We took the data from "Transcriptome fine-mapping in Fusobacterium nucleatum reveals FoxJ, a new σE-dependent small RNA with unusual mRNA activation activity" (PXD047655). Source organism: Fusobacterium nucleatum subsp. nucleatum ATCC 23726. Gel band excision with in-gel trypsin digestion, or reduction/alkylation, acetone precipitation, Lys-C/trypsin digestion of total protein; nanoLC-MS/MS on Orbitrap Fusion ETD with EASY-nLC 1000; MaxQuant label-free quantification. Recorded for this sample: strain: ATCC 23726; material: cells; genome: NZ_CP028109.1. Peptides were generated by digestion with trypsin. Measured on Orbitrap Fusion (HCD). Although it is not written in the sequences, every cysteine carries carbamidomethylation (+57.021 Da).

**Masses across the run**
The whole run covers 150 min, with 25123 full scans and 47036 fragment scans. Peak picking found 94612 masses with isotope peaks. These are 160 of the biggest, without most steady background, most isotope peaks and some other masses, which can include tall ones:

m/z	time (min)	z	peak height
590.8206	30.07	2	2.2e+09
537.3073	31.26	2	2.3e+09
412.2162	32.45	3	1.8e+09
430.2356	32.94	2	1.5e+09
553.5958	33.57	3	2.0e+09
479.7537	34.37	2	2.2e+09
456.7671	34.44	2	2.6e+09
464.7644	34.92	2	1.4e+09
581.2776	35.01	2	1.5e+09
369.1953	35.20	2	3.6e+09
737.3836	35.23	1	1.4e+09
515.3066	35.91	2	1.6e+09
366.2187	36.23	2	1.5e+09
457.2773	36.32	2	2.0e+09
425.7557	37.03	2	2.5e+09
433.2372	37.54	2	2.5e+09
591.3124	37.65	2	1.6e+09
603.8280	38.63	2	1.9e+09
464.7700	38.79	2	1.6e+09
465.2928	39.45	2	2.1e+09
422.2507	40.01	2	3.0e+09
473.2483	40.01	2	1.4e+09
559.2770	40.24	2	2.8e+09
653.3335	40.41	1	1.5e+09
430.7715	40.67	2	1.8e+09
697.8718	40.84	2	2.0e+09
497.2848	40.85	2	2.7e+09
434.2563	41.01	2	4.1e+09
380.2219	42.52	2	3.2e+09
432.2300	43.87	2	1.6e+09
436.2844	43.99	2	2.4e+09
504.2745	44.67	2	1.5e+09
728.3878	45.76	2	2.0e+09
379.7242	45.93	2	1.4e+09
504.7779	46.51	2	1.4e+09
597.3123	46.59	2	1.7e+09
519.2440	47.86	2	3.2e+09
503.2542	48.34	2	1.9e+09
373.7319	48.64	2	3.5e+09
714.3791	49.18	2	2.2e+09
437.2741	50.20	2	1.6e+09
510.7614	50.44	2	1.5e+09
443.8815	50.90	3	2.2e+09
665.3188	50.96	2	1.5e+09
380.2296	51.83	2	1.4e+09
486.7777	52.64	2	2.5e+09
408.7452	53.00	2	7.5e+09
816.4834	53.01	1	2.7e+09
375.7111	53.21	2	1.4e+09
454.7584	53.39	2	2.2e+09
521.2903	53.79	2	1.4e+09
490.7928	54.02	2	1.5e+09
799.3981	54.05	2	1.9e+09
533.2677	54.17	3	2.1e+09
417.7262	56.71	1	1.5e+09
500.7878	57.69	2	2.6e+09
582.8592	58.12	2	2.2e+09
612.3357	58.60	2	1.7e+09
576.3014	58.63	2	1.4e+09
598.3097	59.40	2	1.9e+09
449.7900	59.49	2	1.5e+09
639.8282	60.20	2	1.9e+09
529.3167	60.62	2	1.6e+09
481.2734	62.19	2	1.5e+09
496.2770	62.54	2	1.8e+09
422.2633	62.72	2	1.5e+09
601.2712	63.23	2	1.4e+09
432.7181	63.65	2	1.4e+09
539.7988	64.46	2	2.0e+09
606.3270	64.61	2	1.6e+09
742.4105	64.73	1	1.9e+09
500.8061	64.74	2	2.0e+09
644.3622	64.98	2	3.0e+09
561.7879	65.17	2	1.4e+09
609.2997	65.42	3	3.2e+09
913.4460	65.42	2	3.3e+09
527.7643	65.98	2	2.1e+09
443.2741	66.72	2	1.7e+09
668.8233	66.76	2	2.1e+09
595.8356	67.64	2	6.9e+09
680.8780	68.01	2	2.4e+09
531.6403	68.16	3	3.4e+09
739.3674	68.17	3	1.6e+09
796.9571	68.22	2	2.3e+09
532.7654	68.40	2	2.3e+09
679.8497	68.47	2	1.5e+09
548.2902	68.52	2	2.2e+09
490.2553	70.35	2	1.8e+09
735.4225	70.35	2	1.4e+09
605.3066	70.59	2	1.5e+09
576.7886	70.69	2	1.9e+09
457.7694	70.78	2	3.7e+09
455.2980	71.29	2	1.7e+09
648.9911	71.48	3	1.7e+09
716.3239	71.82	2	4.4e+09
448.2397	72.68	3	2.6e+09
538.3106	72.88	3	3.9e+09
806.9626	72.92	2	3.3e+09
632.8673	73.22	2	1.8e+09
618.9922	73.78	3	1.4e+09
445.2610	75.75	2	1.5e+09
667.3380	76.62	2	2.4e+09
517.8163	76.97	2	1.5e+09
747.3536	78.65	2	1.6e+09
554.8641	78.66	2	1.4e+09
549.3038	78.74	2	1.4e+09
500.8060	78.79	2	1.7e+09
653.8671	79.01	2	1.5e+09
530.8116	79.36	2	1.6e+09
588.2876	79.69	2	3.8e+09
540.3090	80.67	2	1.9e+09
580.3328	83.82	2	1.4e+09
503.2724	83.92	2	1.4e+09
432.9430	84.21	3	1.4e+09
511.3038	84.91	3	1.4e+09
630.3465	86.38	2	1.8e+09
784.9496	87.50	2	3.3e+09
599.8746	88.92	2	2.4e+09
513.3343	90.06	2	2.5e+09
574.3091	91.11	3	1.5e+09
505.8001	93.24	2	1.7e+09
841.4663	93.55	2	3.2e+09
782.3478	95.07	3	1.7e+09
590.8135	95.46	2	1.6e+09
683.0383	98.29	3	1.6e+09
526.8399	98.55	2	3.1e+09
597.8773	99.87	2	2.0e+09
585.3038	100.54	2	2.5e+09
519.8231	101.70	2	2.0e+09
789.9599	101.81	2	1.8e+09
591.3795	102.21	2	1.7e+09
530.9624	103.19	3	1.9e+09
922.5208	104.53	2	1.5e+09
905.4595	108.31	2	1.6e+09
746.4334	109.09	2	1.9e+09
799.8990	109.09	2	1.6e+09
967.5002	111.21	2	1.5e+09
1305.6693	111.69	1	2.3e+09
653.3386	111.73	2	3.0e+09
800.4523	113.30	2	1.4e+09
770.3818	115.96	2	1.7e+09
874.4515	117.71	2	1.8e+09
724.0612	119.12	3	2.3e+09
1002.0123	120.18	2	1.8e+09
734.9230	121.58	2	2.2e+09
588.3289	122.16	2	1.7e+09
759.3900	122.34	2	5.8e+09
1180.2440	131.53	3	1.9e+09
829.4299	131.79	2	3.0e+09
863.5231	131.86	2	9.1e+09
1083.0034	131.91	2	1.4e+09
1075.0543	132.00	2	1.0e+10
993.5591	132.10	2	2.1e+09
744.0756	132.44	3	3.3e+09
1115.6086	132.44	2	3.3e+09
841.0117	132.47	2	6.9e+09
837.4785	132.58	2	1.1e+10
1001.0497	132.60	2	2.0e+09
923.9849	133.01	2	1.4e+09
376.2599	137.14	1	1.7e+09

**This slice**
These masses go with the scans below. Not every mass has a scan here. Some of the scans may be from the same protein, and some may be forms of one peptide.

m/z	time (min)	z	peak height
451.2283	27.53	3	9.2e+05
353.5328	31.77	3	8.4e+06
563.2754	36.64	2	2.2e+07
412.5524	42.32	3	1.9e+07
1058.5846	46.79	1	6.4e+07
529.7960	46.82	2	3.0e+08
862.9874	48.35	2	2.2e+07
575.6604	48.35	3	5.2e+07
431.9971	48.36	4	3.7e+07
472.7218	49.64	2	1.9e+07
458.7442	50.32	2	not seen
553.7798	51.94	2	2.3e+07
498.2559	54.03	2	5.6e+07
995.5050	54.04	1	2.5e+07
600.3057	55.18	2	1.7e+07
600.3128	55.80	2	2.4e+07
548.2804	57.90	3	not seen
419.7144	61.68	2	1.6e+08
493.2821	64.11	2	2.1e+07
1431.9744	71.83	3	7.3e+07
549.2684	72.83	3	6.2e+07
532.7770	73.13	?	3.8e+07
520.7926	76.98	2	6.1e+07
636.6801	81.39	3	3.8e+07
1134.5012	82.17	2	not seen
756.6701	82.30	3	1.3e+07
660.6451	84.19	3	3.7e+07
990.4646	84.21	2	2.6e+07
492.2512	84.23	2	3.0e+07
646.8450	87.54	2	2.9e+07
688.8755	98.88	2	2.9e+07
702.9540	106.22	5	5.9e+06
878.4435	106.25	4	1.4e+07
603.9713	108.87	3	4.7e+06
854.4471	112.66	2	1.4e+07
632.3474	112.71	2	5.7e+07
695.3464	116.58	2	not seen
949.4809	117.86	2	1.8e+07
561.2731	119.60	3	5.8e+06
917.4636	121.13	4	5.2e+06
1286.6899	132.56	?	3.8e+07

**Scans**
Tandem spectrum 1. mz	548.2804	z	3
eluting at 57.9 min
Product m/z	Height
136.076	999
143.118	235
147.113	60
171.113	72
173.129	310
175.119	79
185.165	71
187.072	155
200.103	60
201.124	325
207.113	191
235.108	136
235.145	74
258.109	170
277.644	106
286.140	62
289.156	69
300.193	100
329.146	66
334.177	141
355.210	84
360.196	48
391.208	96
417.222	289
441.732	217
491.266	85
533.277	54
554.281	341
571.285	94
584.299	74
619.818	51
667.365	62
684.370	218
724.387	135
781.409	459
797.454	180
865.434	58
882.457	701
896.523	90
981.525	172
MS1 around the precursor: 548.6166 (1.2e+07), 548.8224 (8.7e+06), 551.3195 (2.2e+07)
Peak annotations:
ion	m/z
Y immonium	136.076
y9	882.457
y8	781.409
y5	554.281
y4	417.222
a2	143.118
y9²⁺	441.732
internal YA-CO	207.113
y10	981.525
internal AGE	258.109
internal GE	187.072
b3	334.177
internal YA	235.108
y7	724.387
y5²⁺	277.644
y8²⁺	391.208
y10²⁺	491.266
y1	175.119
y12²⁺	584.299
b2	171.113
internal AAGE	329.146
internal GEV	286.140
y6	667.365
internal AAG	200.103
y9-NH3	865.434
b6	533.277
y13²⁺	619.818
y3	360.196
Best candidate: GLYAAGEVTGGIHGANR [99%]
Protein: Urocanate reductase (HMPREF0397_1462, D5RE27)
Likely also present: SLVILTDHAK, 2+, precursor 548.82. Ions: y1 147.113, b2 201.124, b3 300.193, y3 355.210, y5 571.285, y6 684.370, y7 797.454, y8 896.523

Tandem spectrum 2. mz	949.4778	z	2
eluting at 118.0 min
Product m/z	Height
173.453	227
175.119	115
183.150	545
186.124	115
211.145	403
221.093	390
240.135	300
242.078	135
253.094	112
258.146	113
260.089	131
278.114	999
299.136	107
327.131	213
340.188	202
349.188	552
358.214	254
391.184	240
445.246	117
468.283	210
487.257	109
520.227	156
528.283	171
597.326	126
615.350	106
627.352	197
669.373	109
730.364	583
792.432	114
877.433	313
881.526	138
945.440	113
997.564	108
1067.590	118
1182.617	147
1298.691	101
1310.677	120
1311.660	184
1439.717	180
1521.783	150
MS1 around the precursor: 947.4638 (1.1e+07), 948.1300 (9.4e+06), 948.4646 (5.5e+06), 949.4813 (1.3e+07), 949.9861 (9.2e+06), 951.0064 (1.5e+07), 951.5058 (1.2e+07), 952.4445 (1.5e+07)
Peak annotations:
ion	m/z
b3	278.114
y6	730.364
b2	221.093
y7	877.433
internal PIF	358.214
y3	391.184
internal PIEK	468.283
internal PIE	340.188
y11	1311.660
y4	520.227
y13	1521.783
internal PIEKE	597.326
internal PIFS	445.246
internal FPIE	487.257
Best candidate: YGGVPIFSTVFPIEKED [90%]
Protein: ATPase AAA-type core domain-containing protein (HMPREF0397_1667, D5REN2)

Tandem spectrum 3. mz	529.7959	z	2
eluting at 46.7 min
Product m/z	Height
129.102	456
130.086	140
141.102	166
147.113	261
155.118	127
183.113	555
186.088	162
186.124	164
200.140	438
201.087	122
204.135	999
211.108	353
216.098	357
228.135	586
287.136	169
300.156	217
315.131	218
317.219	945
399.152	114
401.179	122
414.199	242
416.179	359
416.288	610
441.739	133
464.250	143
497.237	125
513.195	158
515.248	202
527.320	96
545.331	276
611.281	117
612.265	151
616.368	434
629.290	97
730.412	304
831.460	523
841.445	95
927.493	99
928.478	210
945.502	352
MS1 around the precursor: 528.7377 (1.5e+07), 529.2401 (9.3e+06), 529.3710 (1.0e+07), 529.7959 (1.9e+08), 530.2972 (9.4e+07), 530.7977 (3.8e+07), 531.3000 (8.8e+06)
Peak annotations:
ion	m/z
y2	204.135
y3	317.219
y4	416.288
b2	228.135
y8	831.460
y1-H2O	129.102
a2	200.140
y6	616.368
internal TNAE	416.179
internal NT	216.098
b2-NH3	211.108
y9	945.502
y7	730.412
y5	545.331
y1	147.113
internal NAEV	414.199
internal NAE	315.131
internal AEV	300.156
y9-NH3	928.478
internal TNA	287.136
y2-H2O	186.124
internal NA	186.088
y9-H2O²⁺	464.250
y1-NH3	130.086
b5-NH3	497.237
internal AE	201.087
internal NTNA	401.179
y9-H2O	927.493
y5-H2O	527.320
Best candidate: INTNAEVLGK [99%]
Protein: Urocanate reductase (HMPREF0397_1462, D5RE27)

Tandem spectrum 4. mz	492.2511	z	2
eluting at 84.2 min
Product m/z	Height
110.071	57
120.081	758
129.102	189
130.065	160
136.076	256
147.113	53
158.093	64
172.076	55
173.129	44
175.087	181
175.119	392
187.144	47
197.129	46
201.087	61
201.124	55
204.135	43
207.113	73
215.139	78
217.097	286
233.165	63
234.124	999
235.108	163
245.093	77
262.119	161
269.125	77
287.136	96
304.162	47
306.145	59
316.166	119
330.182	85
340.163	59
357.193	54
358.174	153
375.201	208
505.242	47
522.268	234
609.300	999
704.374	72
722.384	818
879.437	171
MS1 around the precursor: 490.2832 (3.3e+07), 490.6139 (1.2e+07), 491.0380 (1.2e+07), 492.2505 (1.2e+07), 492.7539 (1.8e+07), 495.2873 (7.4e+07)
Peak annotations:
ion	m/z
b5	609.300
a2	234.124
y6	722.384
F immonium	120.081
y1	175.119
internal SF-H2O	217.097
y4	522.268
b3	375.201
internal SF	235.108
b2	262.119
b3-NH3	358.174
y2-NH3	287.136
b2-NH3	245.093
internal SF-CO	207.113
y6-H2O	704.374
y1-NH3	158.093
internal AE	201.087
internal SFA	306.145
internal LS	201.124
b3-H2O	357.193
y2	304.162
y4-NH3	505.242
internal LS-CO	173.129
Best candidate: NFLSFAER [99%]
Protein: ATPase AAA-type core domain-containing protein (HMPREF0397_1667, D5REN2)

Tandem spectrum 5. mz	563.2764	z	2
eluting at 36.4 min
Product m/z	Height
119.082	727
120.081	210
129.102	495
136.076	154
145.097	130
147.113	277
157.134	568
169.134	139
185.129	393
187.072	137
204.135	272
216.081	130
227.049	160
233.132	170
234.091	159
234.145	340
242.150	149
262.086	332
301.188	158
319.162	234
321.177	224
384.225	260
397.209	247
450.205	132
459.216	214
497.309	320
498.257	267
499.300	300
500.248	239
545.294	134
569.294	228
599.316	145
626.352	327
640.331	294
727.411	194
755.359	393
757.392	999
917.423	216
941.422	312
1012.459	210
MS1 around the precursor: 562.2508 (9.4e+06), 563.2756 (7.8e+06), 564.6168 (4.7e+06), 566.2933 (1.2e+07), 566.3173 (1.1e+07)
Peak annotations:
ion	m/z
a2	157.134
y1-H2O	129.102
y7	755.359
b2	185.129
y2	234.145
y9	941.422
y6	640.331
y1	147.113
y4	498.257
y3	397.209
y5	569.294
y10	1012.459
Y immonium	136.076
b3	242.150
Best candidate: IAGEN(deam)AATYSK [99%]
Protein: Urocanate reductase (HMPREF0397_1462, D5RE27)

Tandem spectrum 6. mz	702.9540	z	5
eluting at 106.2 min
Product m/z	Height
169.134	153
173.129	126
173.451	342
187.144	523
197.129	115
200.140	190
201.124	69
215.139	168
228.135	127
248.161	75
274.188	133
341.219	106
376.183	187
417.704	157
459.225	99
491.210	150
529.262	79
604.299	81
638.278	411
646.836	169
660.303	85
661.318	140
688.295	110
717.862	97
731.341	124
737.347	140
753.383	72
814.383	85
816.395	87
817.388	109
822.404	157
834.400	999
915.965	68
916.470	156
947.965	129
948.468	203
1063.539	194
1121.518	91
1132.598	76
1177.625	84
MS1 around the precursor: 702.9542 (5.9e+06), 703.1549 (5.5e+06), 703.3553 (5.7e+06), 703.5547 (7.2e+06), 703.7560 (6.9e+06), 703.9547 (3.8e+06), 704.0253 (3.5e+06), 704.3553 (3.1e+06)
Peak annotations:
ion	m/z
y7	834.400
y5	638.278
internal IN-CO	200.140
y3	376.183
b22³⁺	822.404
y7²⁺	417.704
internal PV-CO	169.134
y4	491.210
y6	737.347
internal IN	228.135
internal LS-CO	173.129
b7	731.341
internal PV	197.129
internal PVFDND	688.295
internal PVFD	459.225
y7-H2O	816.395
b8-H2O	814.383
b6	660.303
b5	529.262
internal LS	201.124
Best candidate: VDKGEMATQALSIMEDRPHQINVLPVFDNDK [90%]
Protein: Sugar isomerase, KpsF/GutQ family (kdsD, D5REE4)

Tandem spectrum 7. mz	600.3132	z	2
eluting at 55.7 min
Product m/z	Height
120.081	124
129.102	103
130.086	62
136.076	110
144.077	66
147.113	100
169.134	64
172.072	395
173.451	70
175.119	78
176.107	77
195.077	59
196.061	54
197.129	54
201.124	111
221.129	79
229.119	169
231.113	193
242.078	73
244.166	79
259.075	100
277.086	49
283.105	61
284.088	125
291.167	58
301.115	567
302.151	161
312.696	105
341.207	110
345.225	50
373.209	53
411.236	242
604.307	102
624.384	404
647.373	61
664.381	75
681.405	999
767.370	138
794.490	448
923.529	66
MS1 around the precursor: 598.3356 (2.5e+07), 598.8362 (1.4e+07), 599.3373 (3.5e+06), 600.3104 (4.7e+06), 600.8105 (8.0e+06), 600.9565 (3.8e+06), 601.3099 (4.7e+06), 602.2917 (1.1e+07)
Peak annotations:
ion	m/z
b2-H2O	231.113
b3-H2O	302.151
y8	767.370
F immonium	120.081
Y immonium	136.076
y1-H2O	129.102
y7	604.307
y1	147.113
a2	221.129
y1-NH3	130.086
y3	291.167
Best candidate: FTAIYGANASGK [75%]
Protein: ATPase AAA-type core domain-containing protein (HMPREF0397_1667, D5REN2), if the peptide is right

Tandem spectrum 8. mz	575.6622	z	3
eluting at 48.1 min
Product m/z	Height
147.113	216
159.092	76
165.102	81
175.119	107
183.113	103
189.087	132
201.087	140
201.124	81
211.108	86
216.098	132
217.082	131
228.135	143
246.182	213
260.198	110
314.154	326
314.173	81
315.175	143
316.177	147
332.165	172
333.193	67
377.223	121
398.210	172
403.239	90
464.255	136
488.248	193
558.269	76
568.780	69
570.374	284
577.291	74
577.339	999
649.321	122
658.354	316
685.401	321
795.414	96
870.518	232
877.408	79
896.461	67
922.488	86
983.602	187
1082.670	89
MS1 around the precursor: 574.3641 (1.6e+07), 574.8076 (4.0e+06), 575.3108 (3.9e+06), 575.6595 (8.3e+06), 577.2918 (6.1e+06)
Against scan 3, the neutral mass is about 666.39 Da heavier. The peaks in common include scan 3's b2 and y1. Shifted by that mass: that scan's y2 to 870.518 (y8 here), y3 to 983.602 (y9 here), y4 to 1082.670 (y10 here).
Peak annotations:
ion	m/z
y6	685.401
y5	570.374
y8	870.518
y1	147.113
y9	983.602
b2	228.135
y2	260.198
y10	1082.670
b2-NH3	211.108
Best candidate: INTNAEVLGKN(deam)GRPIK [98%]
Protein: Urocanate reductase (HMPREF0397_1462, D5RE27)

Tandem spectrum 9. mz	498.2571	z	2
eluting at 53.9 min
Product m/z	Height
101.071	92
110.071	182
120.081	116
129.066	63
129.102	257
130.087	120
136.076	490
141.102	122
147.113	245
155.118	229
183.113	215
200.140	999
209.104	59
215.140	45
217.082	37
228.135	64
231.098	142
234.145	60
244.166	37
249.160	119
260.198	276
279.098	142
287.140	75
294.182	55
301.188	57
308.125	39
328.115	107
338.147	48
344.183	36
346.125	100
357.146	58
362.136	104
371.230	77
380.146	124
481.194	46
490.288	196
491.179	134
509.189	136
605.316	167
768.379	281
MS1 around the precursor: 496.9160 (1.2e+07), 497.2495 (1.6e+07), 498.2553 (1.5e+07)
Peak annotations:
ion	m/z
a2	200.140
Y immonium	136.076
y6	768.379
y2	260.198
y1-H2O	129.102
y1	147.113
y4	490.288
y5	605.316
internal TE	231.098
internal YD	279.098
internal YDTE	509.189
internal YDT	380.146
y1-NH3	130.087
internal DTE-H2O	328.115
internal YDT-H2O	362.136
internal DTE	346.125
y3-H2O	371.230
b2	228.135
internal DT	217.082
internal TEI	344.183
Best candidate: NIYDTEIK [99%]
Protein: Sugar isomerase, KpsF/GutQ family (kdsD, D5REE4)

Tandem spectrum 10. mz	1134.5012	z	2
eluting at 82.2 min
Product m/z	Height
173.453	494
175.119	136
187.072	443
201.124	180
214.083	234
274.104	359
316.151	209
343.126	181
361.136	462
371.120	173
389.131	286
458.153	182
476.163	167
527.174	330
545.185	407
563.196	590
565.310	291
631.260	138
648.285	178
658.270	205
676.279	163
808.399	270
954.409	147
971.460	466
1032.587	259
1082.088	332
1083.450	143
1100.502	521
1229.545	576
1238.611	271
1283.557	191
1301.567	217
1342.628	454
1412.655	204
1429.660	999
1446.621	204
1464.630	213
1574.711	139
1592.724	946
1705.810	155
Peak annotations:
ion	m/z
y11	1429.660
y12	1592.724
b6	563.196
y9	1229.545
y8	1100.502
y7	971.460
b4	361.136
y10	1342.628
internal GE	187.072
b6-H2O	545.185
internal SGE	274.104
y4	565.310
internal GESD	389.131
y6	808.399
b3-H2O	214.083
internal SDI	316.151
b7-H2O	658.270
b4-H2O	343.126
internal SL	201.124
a7	648.285
b7	676.279
y13	1705.810
y12-H2O	1574.711
Best candidate: SSGESDIYSLEEYNERFDK [98%]
Protein: ATPase AAA-type core domain-containing protein (HMPREF0397_1667, D5REN2)

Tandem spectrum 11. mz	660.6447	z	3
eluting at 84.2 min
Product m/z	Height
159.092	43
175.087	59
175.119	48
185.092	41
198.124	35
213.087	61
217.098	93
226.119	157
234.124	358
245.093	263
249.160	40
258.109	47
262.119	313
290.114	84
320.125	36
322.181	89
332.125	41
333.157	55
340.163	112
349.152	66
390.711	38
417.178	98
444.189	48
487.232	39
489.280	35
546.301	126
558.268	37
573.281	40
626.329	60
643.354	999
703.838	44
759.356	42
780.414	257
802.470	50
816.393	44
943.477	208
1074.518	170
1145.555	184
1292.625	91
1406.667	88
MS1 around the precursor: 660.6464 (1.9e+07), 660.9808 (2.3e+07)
Peak annotations:
ion	m/z
y7	643.354
a2	234.124
b2	262.119
b2-NH3	245.093
y8	780.414
y9	943.477
y11	1145.555
y10	1074.518
internal PQ	226.119
y6	546.301
internal PQN	340.163
y12	1292.625
y7²⁺	322.181
y13	1406.667
b3	349.152
y7-NH3	626.329
internal NFA	333.157
y1	175.119
y15²⁺	816.393
y13²⁺	703.838
y14-NH3²⁺	759.356
internal SP	185.092
b3-NH3	332.125
y11²⁺	573.281
internal PQNF	487.232
y8²⁺	390.711
internal PQNFA	558.268
y5	489.280
internal PQ-CO	198.124
Best candidate: NFSPQNFAMYHPGGSLGR [99%]
Protein: Sugar isomerase, KpsF/GutQ family (kdsD, D5REE4)

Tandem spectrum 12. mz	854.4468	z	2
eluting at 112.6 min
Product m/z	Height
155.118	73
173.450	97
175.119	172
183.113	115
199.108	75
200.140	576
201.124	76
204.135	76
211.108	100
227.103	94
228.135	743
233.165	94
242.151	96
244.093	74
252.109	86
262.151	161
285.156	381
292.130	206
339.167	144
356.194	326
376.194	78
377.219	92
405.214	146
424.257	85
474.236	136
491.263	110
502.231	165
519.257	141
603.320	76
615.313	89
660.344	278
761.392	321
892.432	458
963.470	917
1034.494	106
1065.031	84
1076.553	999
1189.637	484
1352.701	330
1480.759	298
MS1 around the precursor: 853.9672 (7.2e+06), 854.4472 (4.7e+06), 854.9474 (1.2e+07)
Peak annotations:
ion	m/z
y10	1076.553
y9	963.470
b2	228.135
a2	200.140
y11	1189.637
y8	892.432
b3	285.156
y12	1352.701
b4	356.194
y7	761.392
y14	1480.759
y6	660.344
internal GAY	292.130
y1	175.119
b5-NH3	502.231
y2	262.151
internal IGAY	405.214
b4-NH3	339.167
b5	519.257
a5	491.263
b2-NH3	211.108
internal IGA	242.151
b6-NH3	615.313
y3	376.194
y5	603.320
Best candidate: NIGAYIIAMTGNINSR [99%]
Protein: Sugar isomerase, KpsF/GutQ family (kdsD, D5REE4)

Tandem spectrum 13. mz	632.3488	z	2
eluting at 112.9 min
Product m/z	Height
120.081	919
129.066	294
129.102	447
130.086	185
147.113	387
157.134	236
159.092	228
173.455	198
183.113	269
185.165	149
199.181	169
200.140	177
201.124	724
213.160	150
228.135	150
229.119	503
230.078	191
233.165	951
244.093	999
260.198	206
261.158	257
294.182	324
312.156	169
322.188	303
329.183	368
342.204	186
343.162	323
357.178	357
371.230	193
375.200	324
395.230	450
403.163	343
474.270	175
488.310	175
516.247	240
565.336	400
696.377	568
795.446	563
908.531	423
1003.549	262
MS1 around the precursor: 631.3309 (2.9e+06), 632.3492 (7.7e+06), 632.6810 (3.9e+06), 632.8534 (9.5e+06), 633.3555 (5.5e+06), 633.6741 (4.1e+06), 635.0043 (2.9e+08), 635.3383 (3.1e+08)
Peak annotations:
ion	m/z
a2	233.165
F immonium	120.081
y1-H2O	129.102
y1	147.113
internal SEW	403.163
y8	1003.549
b2	261.158
internal ISEW	516.247
W immonium	159.092
y2	260.198
y3-H2O	371.230
internal LVE	342.204
y1-NH3	130.086
y4	488.310
Best candidate: FISEWLVELK [90%]
Protein: ATPase AAA-type core domain-containing protein (HMPREF0397_1667, D5REN2)

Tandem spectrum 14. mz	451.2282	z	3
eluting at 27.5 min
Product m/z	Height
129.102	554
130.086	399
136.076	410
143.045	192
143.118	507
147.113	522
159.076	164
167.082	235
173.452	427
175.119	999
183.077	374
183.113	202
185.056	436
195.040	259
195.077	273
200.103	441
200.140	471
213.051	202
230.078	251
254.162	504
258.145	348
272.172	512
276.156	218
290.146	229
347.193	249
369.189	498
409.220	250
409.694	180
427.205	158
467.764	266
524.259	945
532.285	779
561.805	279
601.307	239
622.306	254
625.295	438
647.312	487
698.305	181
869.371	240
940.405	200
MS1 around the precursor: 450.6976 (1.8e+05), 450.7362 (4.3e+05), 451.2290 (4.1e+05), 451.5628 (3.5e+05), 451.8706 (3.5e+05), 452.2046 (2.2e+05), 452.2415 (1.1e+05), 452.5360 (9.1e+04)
Peak annotations: no assignments
Best candidate: no reliable match

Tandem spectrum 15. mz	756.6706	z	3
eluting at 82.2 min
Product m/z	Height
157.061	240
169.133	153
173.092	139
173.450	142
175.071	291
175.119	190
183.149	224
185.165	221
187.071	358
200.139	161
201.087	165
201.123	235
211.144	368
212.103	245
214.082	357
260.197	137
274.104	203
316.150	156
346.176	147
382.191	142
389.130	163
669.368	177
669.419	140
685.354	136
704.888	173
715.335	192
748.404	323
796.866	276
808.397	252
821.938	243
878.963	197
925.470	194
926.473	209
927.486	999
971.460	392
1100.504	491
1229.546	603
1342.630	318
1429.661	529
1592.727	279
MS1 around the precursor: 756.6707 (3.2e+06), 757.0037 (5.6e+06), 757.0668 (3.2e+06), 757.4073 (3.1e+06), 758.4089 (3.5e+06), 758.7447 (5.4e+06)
Same neutral mass as scan 10, at another charge and at about the same time. The peaks in common include scan 10's y6, y7, y8, y9, y10, y11 and y12.
Peak annotations:
ion	m/z
y9	1229.546
y11	1429.661
y8	1100.504
y7	971.460
b3-H2O	214.082
y10	1342.630
b2	175.071
y12	1592.727
y12²⁺	796.866
y6	808.397
b2-H2O	157.061
internal SGE	274.104
y11²⁺	715.335
internal GESD	389.130
internal SDI	316.150
Best candidate: SSGESDIYSLEEYNERFDK [90%]
Protein: ATPase AAA-type core domain-containing protein (HMPREF0397_1667, D5REN2)

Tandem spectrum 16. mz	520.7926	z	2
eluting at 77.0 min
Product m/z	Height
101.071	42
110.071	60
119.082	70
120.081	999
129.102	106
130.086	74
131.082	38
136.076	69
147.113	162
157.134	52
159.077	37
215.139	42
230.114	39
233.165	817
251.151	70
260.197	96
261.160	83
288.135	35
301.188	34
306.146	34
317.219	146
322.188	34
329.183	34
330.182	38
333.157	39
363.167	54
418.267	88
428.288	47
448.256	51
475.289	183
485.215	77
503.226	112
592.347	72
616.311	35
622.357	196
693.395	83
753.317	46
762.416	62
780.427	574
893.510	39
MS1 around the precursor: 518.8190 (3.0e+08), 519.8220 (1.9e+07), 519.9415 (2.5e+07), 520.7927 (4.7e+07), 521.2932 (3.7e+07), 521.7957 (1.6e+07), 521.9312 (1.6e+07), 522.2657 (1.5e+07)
Peak annotations:
ion	m/z
F immonium	120.081
a2	233.165
y8	780.427
y6	622.357
y5	475.289
y1	147.113
y3	317.219
y1-H2O	129.102
y2	260.197
y4	418.267
y7	693.395
b2	261.160
y1-NH3	130.086
y8-H2O	762.416
internal SAFG	363.167
y9	893.510
b3-H2O	330.182
internal SA-CO	131.082
internal SA	159.077
internal SAF-H2O	288.135
internal GTGI	329.183
internal SAF	306.146
Best candidate: FISAFGTGIK [99%]
Protein: ATPase AAA-type core domain-containing protein (HMPREF0397_1667, D5REN2)

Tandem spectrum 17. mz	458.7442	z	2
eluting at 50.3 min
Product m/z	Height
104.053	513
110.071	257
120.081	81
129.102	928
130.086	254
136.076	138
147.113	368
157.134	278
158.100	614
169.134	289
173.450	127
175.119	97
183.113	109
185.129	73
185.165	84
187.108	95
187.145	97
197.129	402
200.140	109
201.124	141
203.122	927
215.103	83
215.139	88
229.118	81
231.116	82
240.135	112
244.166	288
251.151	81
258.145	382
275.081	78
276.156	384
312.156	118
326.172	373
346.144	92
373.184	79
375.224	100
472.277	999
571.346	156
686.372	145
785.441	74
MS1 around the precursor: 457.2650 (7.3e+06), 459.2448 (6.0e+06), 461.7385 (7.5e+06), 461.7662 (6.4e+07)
Peak annotations:
ion	m/z
y4	472.277
y1-H2O	129.102
a2	203.122
M immonium	104.053
internal VP	197.129
y2	276.156
y2-H2O	258.145
internal PVE	326.172
y1	147.113
internal VP-CO	169.134
y1-NH3	130.086
y5	571.346
y6	686.372
internal VE-CO	201.124
internal DVP	312.156
y3	375.224
internal VD-CO	187.108
b3	346.144
internal VD	215.103
b2	231.116
internal VE	229.118
y7	785.441
Best candidate: MVDVPVEK [99%]
Protein: ATPase AAA-type core domain-containing protein (HMPREF0397_1667, D5REN2)

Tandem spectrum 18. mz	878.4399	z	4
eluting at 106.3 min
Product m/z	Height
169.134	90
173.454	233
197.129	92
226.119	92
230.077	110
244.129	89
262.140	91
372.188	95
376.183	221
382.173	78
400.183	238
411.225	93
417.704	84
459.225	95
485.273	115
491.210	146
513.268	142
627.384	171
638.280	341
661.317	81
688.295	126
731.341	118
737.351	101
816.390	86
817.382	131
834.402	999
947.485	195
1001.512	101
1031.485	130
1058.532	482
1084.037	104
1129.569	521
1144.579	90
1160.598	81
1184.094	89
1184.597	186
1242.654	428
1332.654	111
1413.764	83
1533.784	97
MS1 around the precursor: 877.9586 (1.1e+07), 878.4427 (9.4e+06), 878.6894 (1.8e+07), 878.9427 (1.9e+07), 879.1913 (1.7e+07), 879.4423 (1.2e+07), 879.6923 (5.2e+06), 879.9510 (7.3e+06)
The same neutral mass as scan 6, at another charge and at about the same time. Shared peaks include that scan's b7, y3, y4, y5, y6, y7 and y7²⁺.
Peak annotations:
ion	m/z
y7	834.402
y5	638.280
y3	376.183
y8	947.485
y20²⁺ isotope	1184.597
y4	491.210
y7-NH3	817.382
b10	1031.485
internal PVFDND	688.295
b7	731.341
y18²⁺	1084.037
y6	737.351
internal ATQA	372.188
internal PVFD	459.225
internal PV	197.129
y2	262.140
b11	1144.579
internal PV-CO	169.134
y20²⁺	1184.094
y2-H2O	244.129
y7-H2O	816.390
y7²⁺	417.704
y10	1160.598
Best candidate: VDKGEMATQALSIMEDRPHQINVLPVFDNDK [90%]
Protein: Sugar isomerase, KpsF/GutQ family (kdsD, D5REE4)
Likely also present: DGGLGIIAGGGMEPELLR, 2+, precursor 877.96. Ions: b3 230.077, b5 400.183, b6 513.268, y5 627.384, y9 1001.512, y10 1058.532, y11 1129.569, y12 1242.654

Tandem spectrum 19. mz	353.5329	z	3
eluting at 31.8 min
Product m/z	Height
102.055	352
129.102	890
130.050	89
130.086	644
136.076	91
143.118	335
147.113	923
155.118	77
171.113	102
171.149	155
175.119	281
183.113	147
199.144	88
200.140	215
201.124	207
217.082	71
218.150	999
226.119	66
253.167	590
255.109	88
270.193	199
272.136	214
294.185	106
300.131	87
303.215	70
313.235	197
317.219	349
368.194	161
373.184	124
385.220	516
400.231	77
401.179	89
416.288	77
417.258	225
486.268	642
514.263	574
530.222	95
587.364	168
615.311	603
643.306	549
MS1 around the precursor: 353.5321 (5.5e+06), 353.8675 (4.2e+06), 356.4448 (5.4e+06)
Same neutral mass as scan 3, at another charge, but 15 min earlier. The peaks in common include that scan's y1, y3 and y4.
Peak annotations:
ion	m/z
y1	147.113
y1-H2O	129.102
y1-NH3	130.086
a5	486.268
a6	615.311
b5	514.263
b6	643.306
E immonium	102.055
y3	317.219
a2	200.140
internal NTNA	401.179
y4	416.288
Best candidate: INTNAEVLGK [75%]; LSGNGGLIEAK [10%]
Different peptides fit this precursor.
Protein: Urocanate reductase (HMPREF0397_1462, D5RE27), if the peptide is right

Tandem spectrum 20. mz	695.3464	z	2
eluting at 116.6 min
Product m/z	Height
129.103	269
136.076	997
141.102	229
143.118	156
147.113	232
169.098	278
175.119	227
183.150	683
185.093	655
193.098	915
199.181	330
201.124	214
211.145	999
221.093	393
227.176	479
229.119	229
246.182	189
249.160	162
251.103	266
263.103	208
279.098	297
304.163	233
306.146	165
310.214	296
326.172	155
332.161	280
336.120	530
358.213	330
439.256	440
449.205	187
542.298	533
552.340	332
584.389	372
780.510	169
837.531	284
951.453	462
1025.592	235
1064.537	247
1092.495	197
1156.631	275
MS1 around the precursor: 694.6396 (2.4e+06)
Peak annotations: no assignments
Best candidate: none found

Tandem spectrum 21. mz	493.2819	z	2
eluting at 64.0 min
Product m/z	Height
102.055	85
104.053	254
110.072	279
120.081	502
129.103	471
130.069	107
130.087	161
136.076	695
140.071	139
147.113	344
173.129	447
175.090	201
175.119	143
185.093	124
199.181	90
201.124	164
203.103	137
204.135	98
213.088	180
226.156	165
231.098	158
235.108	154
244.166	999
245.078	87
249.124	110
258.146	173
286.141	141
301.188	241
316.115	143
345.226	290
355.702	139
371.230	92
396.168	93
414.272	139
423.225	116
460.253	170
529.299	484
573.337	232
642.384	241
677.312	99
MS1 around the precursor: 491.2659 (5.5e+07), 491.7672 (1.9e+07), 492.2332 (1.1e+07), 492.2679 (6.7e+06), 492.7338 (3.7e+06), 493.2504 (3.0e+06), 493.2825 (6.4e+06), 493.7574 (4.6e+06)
Peak annotations:
ion	m/z
y2	244.166
y5	529.299
y1-H2O	129.103
y1	147.113
y6	642.384
b2-H2O	213.088
y2-H2O	226.156
y1-NH3	130.087
b2	231.098
internal IN(deam)G	286.141
y4	414.272
a2	203.103
a1	102.055
Best candidate: ETIIN(deam)GLPK [99%]
Protein: ATPase AAA-type core domain-containing protein (HMPREF0397_1667, D5REN2)

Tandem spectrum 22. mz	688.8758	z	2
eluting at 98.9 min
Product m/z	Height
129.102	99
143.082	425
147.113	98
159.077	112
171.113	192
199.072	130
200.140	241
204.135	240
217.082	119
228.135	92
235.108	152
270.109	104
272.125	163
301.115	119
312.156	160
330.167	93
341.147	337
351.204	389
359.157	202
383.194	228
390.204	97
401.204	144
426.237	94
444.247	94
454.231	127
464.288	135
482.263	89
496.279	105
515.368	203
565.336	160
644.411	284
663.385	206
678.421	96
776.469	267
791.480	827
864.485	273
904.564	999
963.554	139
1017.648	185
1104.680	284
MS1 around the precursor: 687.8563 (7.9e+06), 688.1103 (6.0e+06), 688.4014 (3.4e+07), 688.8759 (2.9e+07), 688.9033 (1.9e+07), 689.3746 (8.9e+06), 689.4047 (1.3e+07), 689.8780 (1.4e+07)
Peak annotations:
ion	m/z
y3	351.204
y8	864.485
a3	200.140
y2	204.135
b2	171.113
y5	565.336
internal DIT-H2O	312.156
internal ADIT	401.204
y9	963.554
y4	464.288
internal GGN(deam)A	301.115
y1-H2O	129.102
y1	147.113
y6	678.421
internal DIT	330.167
b3	228.135
Best candidate: IGGN(deam)AVADITIFGK [95%]
Protein: Urocanate reductase (HMPREF0397_1462, D5RE27)

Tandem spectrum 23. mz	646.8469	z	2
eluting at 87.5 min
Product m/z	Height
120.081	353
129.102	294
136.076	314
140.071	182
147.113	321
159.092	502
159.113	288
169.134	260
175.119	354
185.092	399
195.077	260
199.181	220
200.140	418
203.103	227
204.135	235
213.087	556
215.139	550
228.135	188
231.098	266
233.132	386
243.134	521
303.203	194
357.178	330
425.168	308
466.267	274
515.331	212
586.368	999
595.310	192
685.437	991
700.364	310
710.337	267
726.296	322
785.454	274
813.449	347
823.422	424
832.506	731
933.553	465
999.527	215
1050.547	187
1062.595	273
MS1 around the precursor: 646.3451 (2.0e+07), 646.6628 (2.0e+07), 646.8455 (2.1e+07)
Peak annotations:
ion	m/z
y5	586.368
y6	685.437
y7	832.506
b2-H2O	213.087
y8	933.553
y1	175.119
F immonium	120.081
y9	1062.595
b2	231.098
a2	203.103
y4	515.331
Best candidate: ETETFVANIIR [90%]

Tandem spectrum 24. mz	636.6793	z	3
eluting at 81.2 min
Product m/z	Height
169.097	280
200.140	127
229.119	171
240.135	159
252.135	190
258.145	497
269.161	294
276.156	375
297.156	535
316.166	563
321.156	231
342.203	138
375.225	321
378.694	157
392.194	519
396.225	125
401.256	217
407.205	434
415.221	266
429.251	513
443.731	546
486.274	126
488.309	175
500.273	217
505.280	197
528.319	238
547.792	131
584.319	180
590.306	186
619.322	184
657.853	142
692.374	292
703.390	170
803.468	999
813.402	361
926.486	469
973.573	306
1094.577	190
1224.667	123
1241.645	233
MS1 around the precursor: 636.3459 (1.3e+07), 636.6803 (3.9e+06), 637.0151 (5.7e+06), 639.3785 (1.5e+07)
Peak annotations: no assignments
Best candidate: unknown

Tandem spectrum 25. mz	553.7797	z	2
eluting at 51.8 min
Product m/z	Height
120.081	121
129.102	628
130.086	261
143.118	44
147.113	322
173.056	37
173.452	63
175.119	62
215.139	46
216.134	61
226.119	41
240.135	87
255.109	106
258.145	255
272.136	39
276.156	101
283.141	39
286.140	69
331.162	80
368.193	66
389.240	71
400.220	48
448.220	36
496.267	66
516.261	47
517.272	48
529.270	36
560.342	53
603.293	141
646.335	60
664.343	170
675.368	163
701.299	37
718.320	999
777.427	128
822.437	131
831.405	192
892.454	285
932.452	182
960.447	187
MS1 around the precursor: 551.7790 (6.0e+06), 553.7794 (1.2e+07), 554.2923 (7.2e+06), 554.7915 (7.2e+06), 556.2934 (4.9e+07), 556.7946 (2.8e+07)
Peak annotations:
ion	m/z
b6	718.320
y1-H2O	129.102
y1	147.113
y1-NH3	130.086
y2-H2O	258.145
b7	831.405
b8	960.447
a8	932.452
b5	603.293
b2-NH3	255.109
y2	276.156
y3	389.240
b3-NH3	368.193
y8²⁺	496.267
b4	516.261
b2	272.136
b6-NH3	701.299
Best candidate: DRLMSDLEK [99%]
Protein: ATPase AAA-type core domain-containing protein (HMPREF0397_1667, D5REN2)

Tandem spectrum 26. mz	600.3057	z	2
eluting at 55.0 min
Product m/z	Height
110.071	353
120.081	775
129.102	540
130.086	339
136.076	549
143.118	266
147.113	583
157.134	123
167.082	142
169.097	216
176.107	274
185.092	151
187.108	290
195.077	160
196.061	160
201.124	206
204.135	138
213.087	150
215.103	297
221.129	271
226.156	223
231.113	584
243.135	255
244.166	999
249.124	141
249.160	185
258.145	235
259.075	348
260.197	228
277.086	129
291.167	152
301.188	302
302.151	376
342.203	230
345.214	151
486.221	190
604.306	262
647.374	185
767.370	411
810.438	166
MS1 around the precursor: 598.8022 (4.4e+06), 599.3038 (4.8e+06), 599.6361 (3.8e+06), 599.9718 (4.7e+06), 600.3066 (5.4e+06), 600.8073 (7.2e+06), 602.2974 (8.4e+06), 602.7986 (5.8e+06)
Peak annotations:
ion	m/z
F immonium	120.081
b2-H2O	231.113
y1	147.113
Y immonium	136.076
y1-H2O	129.102
y8	767.370
b3-H2O	302.151
y1-NH3	130.086
y2-NH3	187.108
a2	221.129
y7	604.306
y3	291.167
b2	249.124
y2	204.135
Best candidate: FTAIYGANASGK [99%]
Protein: ATPase AAA-type core domain-containing protein (HMPREF0397_1667, D5REN2)

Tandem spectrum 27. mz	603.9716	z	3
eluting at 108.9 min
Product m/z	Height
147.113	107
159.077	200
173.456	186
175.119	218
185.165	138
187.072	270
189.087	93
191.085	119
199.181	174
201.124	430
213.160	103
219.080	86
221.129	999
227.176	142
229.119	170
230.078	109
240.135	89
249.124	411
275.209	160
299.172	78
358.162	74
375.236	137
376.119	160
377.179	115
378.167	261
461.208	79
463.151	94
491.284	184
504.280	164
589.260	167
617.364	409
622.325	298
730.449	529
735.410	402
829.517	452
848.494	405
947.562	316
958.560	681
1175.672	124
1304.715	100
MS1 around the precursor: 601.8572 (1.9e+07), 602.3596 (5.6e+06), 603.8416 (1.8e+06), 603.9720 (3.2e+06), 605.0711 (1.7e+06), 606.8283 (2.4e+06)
Peak annotations:
ion	m/z
y7	848.494
y6	735.410
y8	947.562
y5	622.325
b2	187.072
a2	159.077
y4	491.284
internal MED	376.119
y2	275.209
y10	1175.672
y1	147.113
y11	1304.715
internal SMED	463.151
internal LMSE	461.208
internal EDI	358.162
Best candidate: ADTSMEDIVILMSEKK [99%]
Protein: Sugar isomerase, KpsF/GutQ family (kdsD, D5REE4)
Likely also present: TFEVILESLR, 2+, precursor 603.84. Ions: y1 175.119, b2 249.124, y3 375.236, b3 378.167, y4 504.280, y5 617.364, y6 730.449, y7 829.517, y8 958.560

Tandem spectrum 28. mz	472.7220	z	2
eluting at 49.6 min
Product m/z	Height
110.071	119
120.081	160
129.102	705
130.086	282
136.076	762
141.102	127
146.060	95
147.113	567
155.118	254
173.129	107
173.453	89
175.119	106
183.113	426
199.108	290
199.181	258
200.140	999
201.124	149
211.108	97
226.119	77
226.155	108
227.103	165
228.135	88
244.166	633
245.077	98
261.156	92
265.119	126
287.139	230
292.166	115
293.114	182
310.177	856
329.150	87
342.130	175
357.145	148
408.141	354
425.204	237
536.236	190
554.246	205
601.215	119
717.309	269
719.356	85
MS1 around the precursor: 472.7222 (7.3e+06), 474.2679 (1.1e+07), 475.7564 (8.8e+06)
Peak annotations:
ion	m/z
a2	200.140
y2	310.177
Y immonium	136.076
y1-H2O	129.102
y1	147.113
internal YED	408.141
y1-NH3	130.086
y5	717.309
y3	425.204
y4	554.246
y4-H2O	536.236
internal YE	293.114
internal YE-CO	265.119
y2-H2O	292.166
internal ED	245.077
b2-NH3	211.108
b2	228.135
Best candidate: NLYEDYK [99%]
Protein: ATPase AAA-type core domain-containing protein (HMPREF0397_1667, D5REN2)

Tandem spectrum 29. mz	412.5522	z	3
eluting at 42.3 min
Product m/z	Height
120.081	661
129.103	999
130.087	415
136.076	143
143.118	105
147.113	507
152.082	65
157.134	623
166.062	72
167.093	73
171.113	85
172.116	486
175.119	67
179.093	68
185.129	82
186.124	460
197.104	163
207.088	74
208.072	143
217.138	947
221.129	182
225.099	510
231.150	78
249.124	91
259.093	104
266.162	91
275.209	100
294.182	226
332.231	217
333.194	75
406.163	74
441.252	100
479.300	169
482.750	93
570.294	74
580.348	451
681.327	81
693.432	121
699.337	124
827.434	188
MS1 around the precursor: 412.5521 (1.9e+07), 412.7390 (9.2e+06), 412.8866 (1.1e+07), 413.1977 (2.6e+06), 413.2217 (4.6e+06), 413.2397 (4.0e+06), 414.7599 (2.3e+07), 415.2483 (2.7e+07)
Peak annotations:
ion	m/z
y1-H2O	129.103
F immonium	120.081
a2	157.134
y1	147.113
y1-NH3	130.087
y2	294.182
y6	827.434
y3²⁺	221.129
y5	699.337
y3	441.252
y7²⁺	482.750
b2	185.129
y5-H2O	681.327
internal EEF	406.163
y4	570.294
Best candidate: ALSHKEEFFK [99%]
Protein: Sugar isomerase, KpsF/GutQ family (kdsD, D5REE4)

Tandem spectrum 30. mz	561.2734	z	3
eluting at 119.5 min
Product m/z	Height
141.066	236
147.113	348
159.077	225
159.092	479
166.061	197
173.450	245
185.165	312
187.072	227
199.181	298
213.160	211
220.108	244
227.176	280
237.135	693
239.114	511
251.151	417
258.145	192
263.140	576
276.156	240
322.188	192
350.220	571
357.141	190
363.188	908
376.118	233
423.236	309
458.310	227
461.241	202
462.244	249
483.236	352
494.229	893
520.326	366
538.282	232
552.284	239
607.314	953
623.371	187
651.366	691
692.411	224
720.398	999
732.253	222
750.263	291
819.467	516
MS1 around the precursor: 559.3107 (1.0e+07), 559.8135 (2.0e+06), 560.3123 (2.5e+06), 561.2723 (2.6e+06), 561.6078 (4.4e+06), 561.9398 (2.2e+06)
Against scan 27, the neutral mass is about 128.09 Da lighter. Recurring here: scan 27's b2 and y1. Moved by the same mass: scan 27's y4 to 363.188 (y3 here), y5 to 494.229 (y4 here), y6 to 607.314 (y5 here), y7 to 720.398 (y6 here), y8 to 819.467 (y7 here).
Peak annotations:
ion	m/z
y6	720.398
y5	607.314
y3	363.188
y4	494.229
y7	819.467
y1	147.113
internal IV-CO	185.165
internal IL-CO	199.181
b7	750.263
internal IL	227.176
y2	276.156
internal MED	376.118
b2	187.072
a2	159.077
b7-H2O	732.253
internal IV	213.160
y2-H2O	258.145
b4-H2O	357.141
Best candidate: ADTSMEDIVILMSEK [99%]
Protein: Sugar isomerase, KpsF/GutQ family (kdsD, D5REE4)

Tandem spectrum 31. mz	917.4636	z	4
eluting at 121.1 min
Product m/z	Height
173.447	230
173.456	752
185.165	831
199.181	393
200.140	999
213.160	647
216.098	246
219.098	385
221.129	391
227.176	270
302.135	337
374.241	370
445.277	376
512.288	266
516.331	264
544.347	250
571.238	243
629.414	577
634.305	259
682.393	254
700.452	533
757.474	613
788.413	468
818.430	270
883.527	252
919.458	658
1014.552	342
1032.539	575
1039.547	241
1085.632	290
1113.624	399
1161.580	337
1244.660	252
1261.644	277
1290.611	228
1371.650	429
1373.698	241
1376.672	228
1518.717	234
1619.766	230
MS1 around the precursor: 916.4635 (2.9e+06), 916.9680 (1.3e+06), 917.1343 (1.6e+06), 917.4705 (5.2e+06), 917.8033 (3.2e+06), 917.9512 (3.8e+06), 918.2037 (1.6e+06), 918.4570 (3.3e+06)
Peak annotations: no assignments
Best candidate: none found
Several fragments fit a peptide of similar m/z: RFVLIAGPCVMESQELMDEVAGGIK, 3+, precursor 917.13. Ions: y4 374.241, y5 445.277, b4 516.331, y6 544.347, b5 629.414, b6 700.452, b7 757.474, y8 788.413, y9 919.458, b9 1014.552, y10 1032.539, b10 1113.624, y11 1161.580, b11 1244.660, b12 1373.698, y13 1376.672

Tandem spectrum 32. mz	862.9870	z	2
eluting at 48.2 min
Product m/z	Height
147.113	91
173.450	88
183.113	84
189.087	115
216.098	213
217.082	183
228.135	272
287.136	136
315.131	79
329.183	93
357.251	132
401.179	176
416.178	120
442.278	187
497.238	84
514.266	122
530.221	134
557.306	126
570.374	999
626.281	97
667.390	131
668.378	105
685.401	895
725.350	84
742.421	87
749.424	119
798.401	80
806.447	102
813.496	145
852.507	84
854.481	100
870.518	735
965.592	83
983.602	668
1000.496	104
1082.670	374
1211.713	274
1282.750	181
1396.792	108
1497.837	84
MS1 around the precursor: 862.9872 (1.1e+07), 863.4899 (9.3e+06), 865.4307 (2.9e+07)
The same neutral mass as scan 8, at another charge and at about the same time. Shared peaks include that scan's b2, y1, y5, y6, y8, y9 and y10.
Peak annotations:
ion	m/z
y5	570.374
y6	685.401
y8	870.518
y9	983.602
y10	1082.670
y11	1211.713
b2	228.135
internal NT	216.098
y12	1282.750
internal NTNA	401.179
y7	813.496
internal TNA	287.136
y3	357.251
b5	514.266
internal TNAE	416.178
y14²⁺	749.424
y13	1396.792
y6-NH3	668.378
y15²⁺	806.447
p-NH3²⁺	854.481
b6-NH3	626.281
b3	329.183
y1	147.113
y14	1497.837
b7-NH3	725.350
b5-NH3	497.238
internal NAE	315.131
Best candidate: INTNAEVLGKN(deam)GRPIK [98%]
Protein: Urocanate reductase (HMPREF0397_1462, D5RE27)

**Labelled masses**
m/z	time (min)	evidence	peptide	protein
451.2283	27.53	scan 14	unknown	-
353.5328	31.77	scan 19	INTNAEVLGK (uncertain)	Urocanate reductase (D5RE27), if the peptide is right
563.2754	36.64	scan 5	IAGEN(deam)AATYSK	Urocanate reductase (D5RE27)
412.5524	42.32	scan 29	ALSHKEEFFK	kdsD
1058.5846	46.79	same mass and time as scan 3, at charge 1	INTNAEVLGK	Urocanate reductase (D5RE27)
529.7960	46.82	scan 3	INTNAEVLGK	Urocanate reductase (D5RE27)
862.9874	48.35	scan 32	INTNAEVLGKN(deam)GRPIK	Urocanate reductase (D5RE27)
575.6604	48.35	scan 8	INTNAEVLGKN(deam)GRPIK	Urocanate reductase (D5RE27)
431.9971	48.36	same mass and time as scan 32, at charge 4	INTNAEVLGKN(deam)GRPIK	Urocanate reductase (D5RE27)
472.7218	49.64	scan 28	NLYEDYK	ATPase AAA-type core domain-containing protein (D5REN2)
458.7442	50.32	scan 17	MVDVPVEK	ATPase AAA-type core domain-containing protein (D5REN2)
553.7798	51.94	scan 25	DRLMSDLEK	ATPase AAA-type core domain-containing protein (D5REN2)
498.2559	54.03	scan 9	NIYDTEIK	kdsD
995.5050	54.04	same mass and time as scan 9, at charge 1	NIYDTEIK	kdsD
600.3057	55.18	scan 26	FTAIYGANASGK	ATPase AAA-type core domain-containing protein (D5REN2)
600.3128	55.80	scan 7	FTAIYGANASGK (uncertain)	ATPase AAA-type core domain-containing protein (D5REN2), if the peptide is right
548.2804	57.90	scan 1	GLYAAGEVTGGIHGANR	Urocanate reductase (D5RE27)
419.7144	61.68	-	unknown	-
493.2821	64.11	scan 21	ETIIN(deam)GLPK	ATPase AAA-type core domain-containing protein (D5REN2)
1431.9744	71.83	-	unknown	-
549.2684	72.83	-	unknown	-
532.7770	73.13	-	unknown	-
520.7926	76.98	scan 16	FISAFGTGIK	ATPase AAA-type core domain-containing protein (D5REN2)
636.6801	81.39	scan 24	unknown	-
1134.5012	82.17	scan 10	SSGESDIYSLEEYNERFDK	ATPase AAA-type core domain-containing protein (D5REN2)
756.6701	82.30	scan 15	SSGESDIYSLEEYNERFDK	ATPase AAA-type core domain-containing protein (D5REN2)
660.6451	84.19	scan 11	NFSPQNFAMYHPGGSLGR	kdsD
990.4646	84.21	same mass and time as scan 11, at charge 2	NFSPQNFAMYHPGGSLGR	kdsD
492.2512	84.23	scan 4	NFLSFAER	ATPase AAA-type core domain-containing protein (D5REN2)
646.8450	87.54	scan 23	ETETFVANIIR	-
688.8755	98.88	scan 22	IGGN(deam)AVADITIFGK	Urocanate reductase (D5RE27)
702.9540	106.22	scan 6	VDKGEMATQALSIMEDRPHQINVLPVFDNDK	kdsD
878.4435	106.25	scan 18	VDKGEMATQALSIMEDRPHQINVLPVFDNDK	kdsD
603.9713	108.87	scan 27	ADTSMEDIVILMSEKK	kdsD
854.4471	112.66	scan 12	NIGAYIIAMTGNINSR	kdsD
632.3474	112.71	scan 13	FISEWLVELK	ATPase AAA-type core domain-containing protein (D5REN2)
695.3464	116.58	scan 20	unknown	-
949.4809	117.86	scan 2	YGGVPIFSTVFPIEKED	ATPase AAA-type core domain-containing protein (D5REN2)
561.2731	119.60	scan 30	ADTSMEDIVILMSEK	kdsD
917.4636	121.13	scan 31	unknown	-
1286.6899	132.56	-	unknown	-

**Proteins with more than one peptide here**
- Scans 1, 3, 5, 8, 22 and 32: 5 peptides of Urocanate reductase (HMPREF0397_1462, D5RE27). These scans cover residues 517-574 of its 577 residues. Scan 19 may belong here too.
- Scans 2, 4, 10, 13, 15, 16, 17, 21, 25, 26 and 28: 10 peptides of ATPase AAA-type core domain-containing protein (HMPREF0397_1667, D5REN2). These scans cover residues 9-16, 49-60, 72-80, 124-133, 192-198, 241-250, 254-261, 272-280, 417-435 and 446-462 of its 462 residues. Scan 7 may belong here too.
- Scans 6, 9, 11, 12, 18, 27, 29 and 30: 7 peptides of Sugar isomerase, KpsF/GutQ family (kdsD, D5REE4). These scans cover residues 12-19, 115-130, 177-194, 215-230, 256-265 and 279-309 of its 323 residues.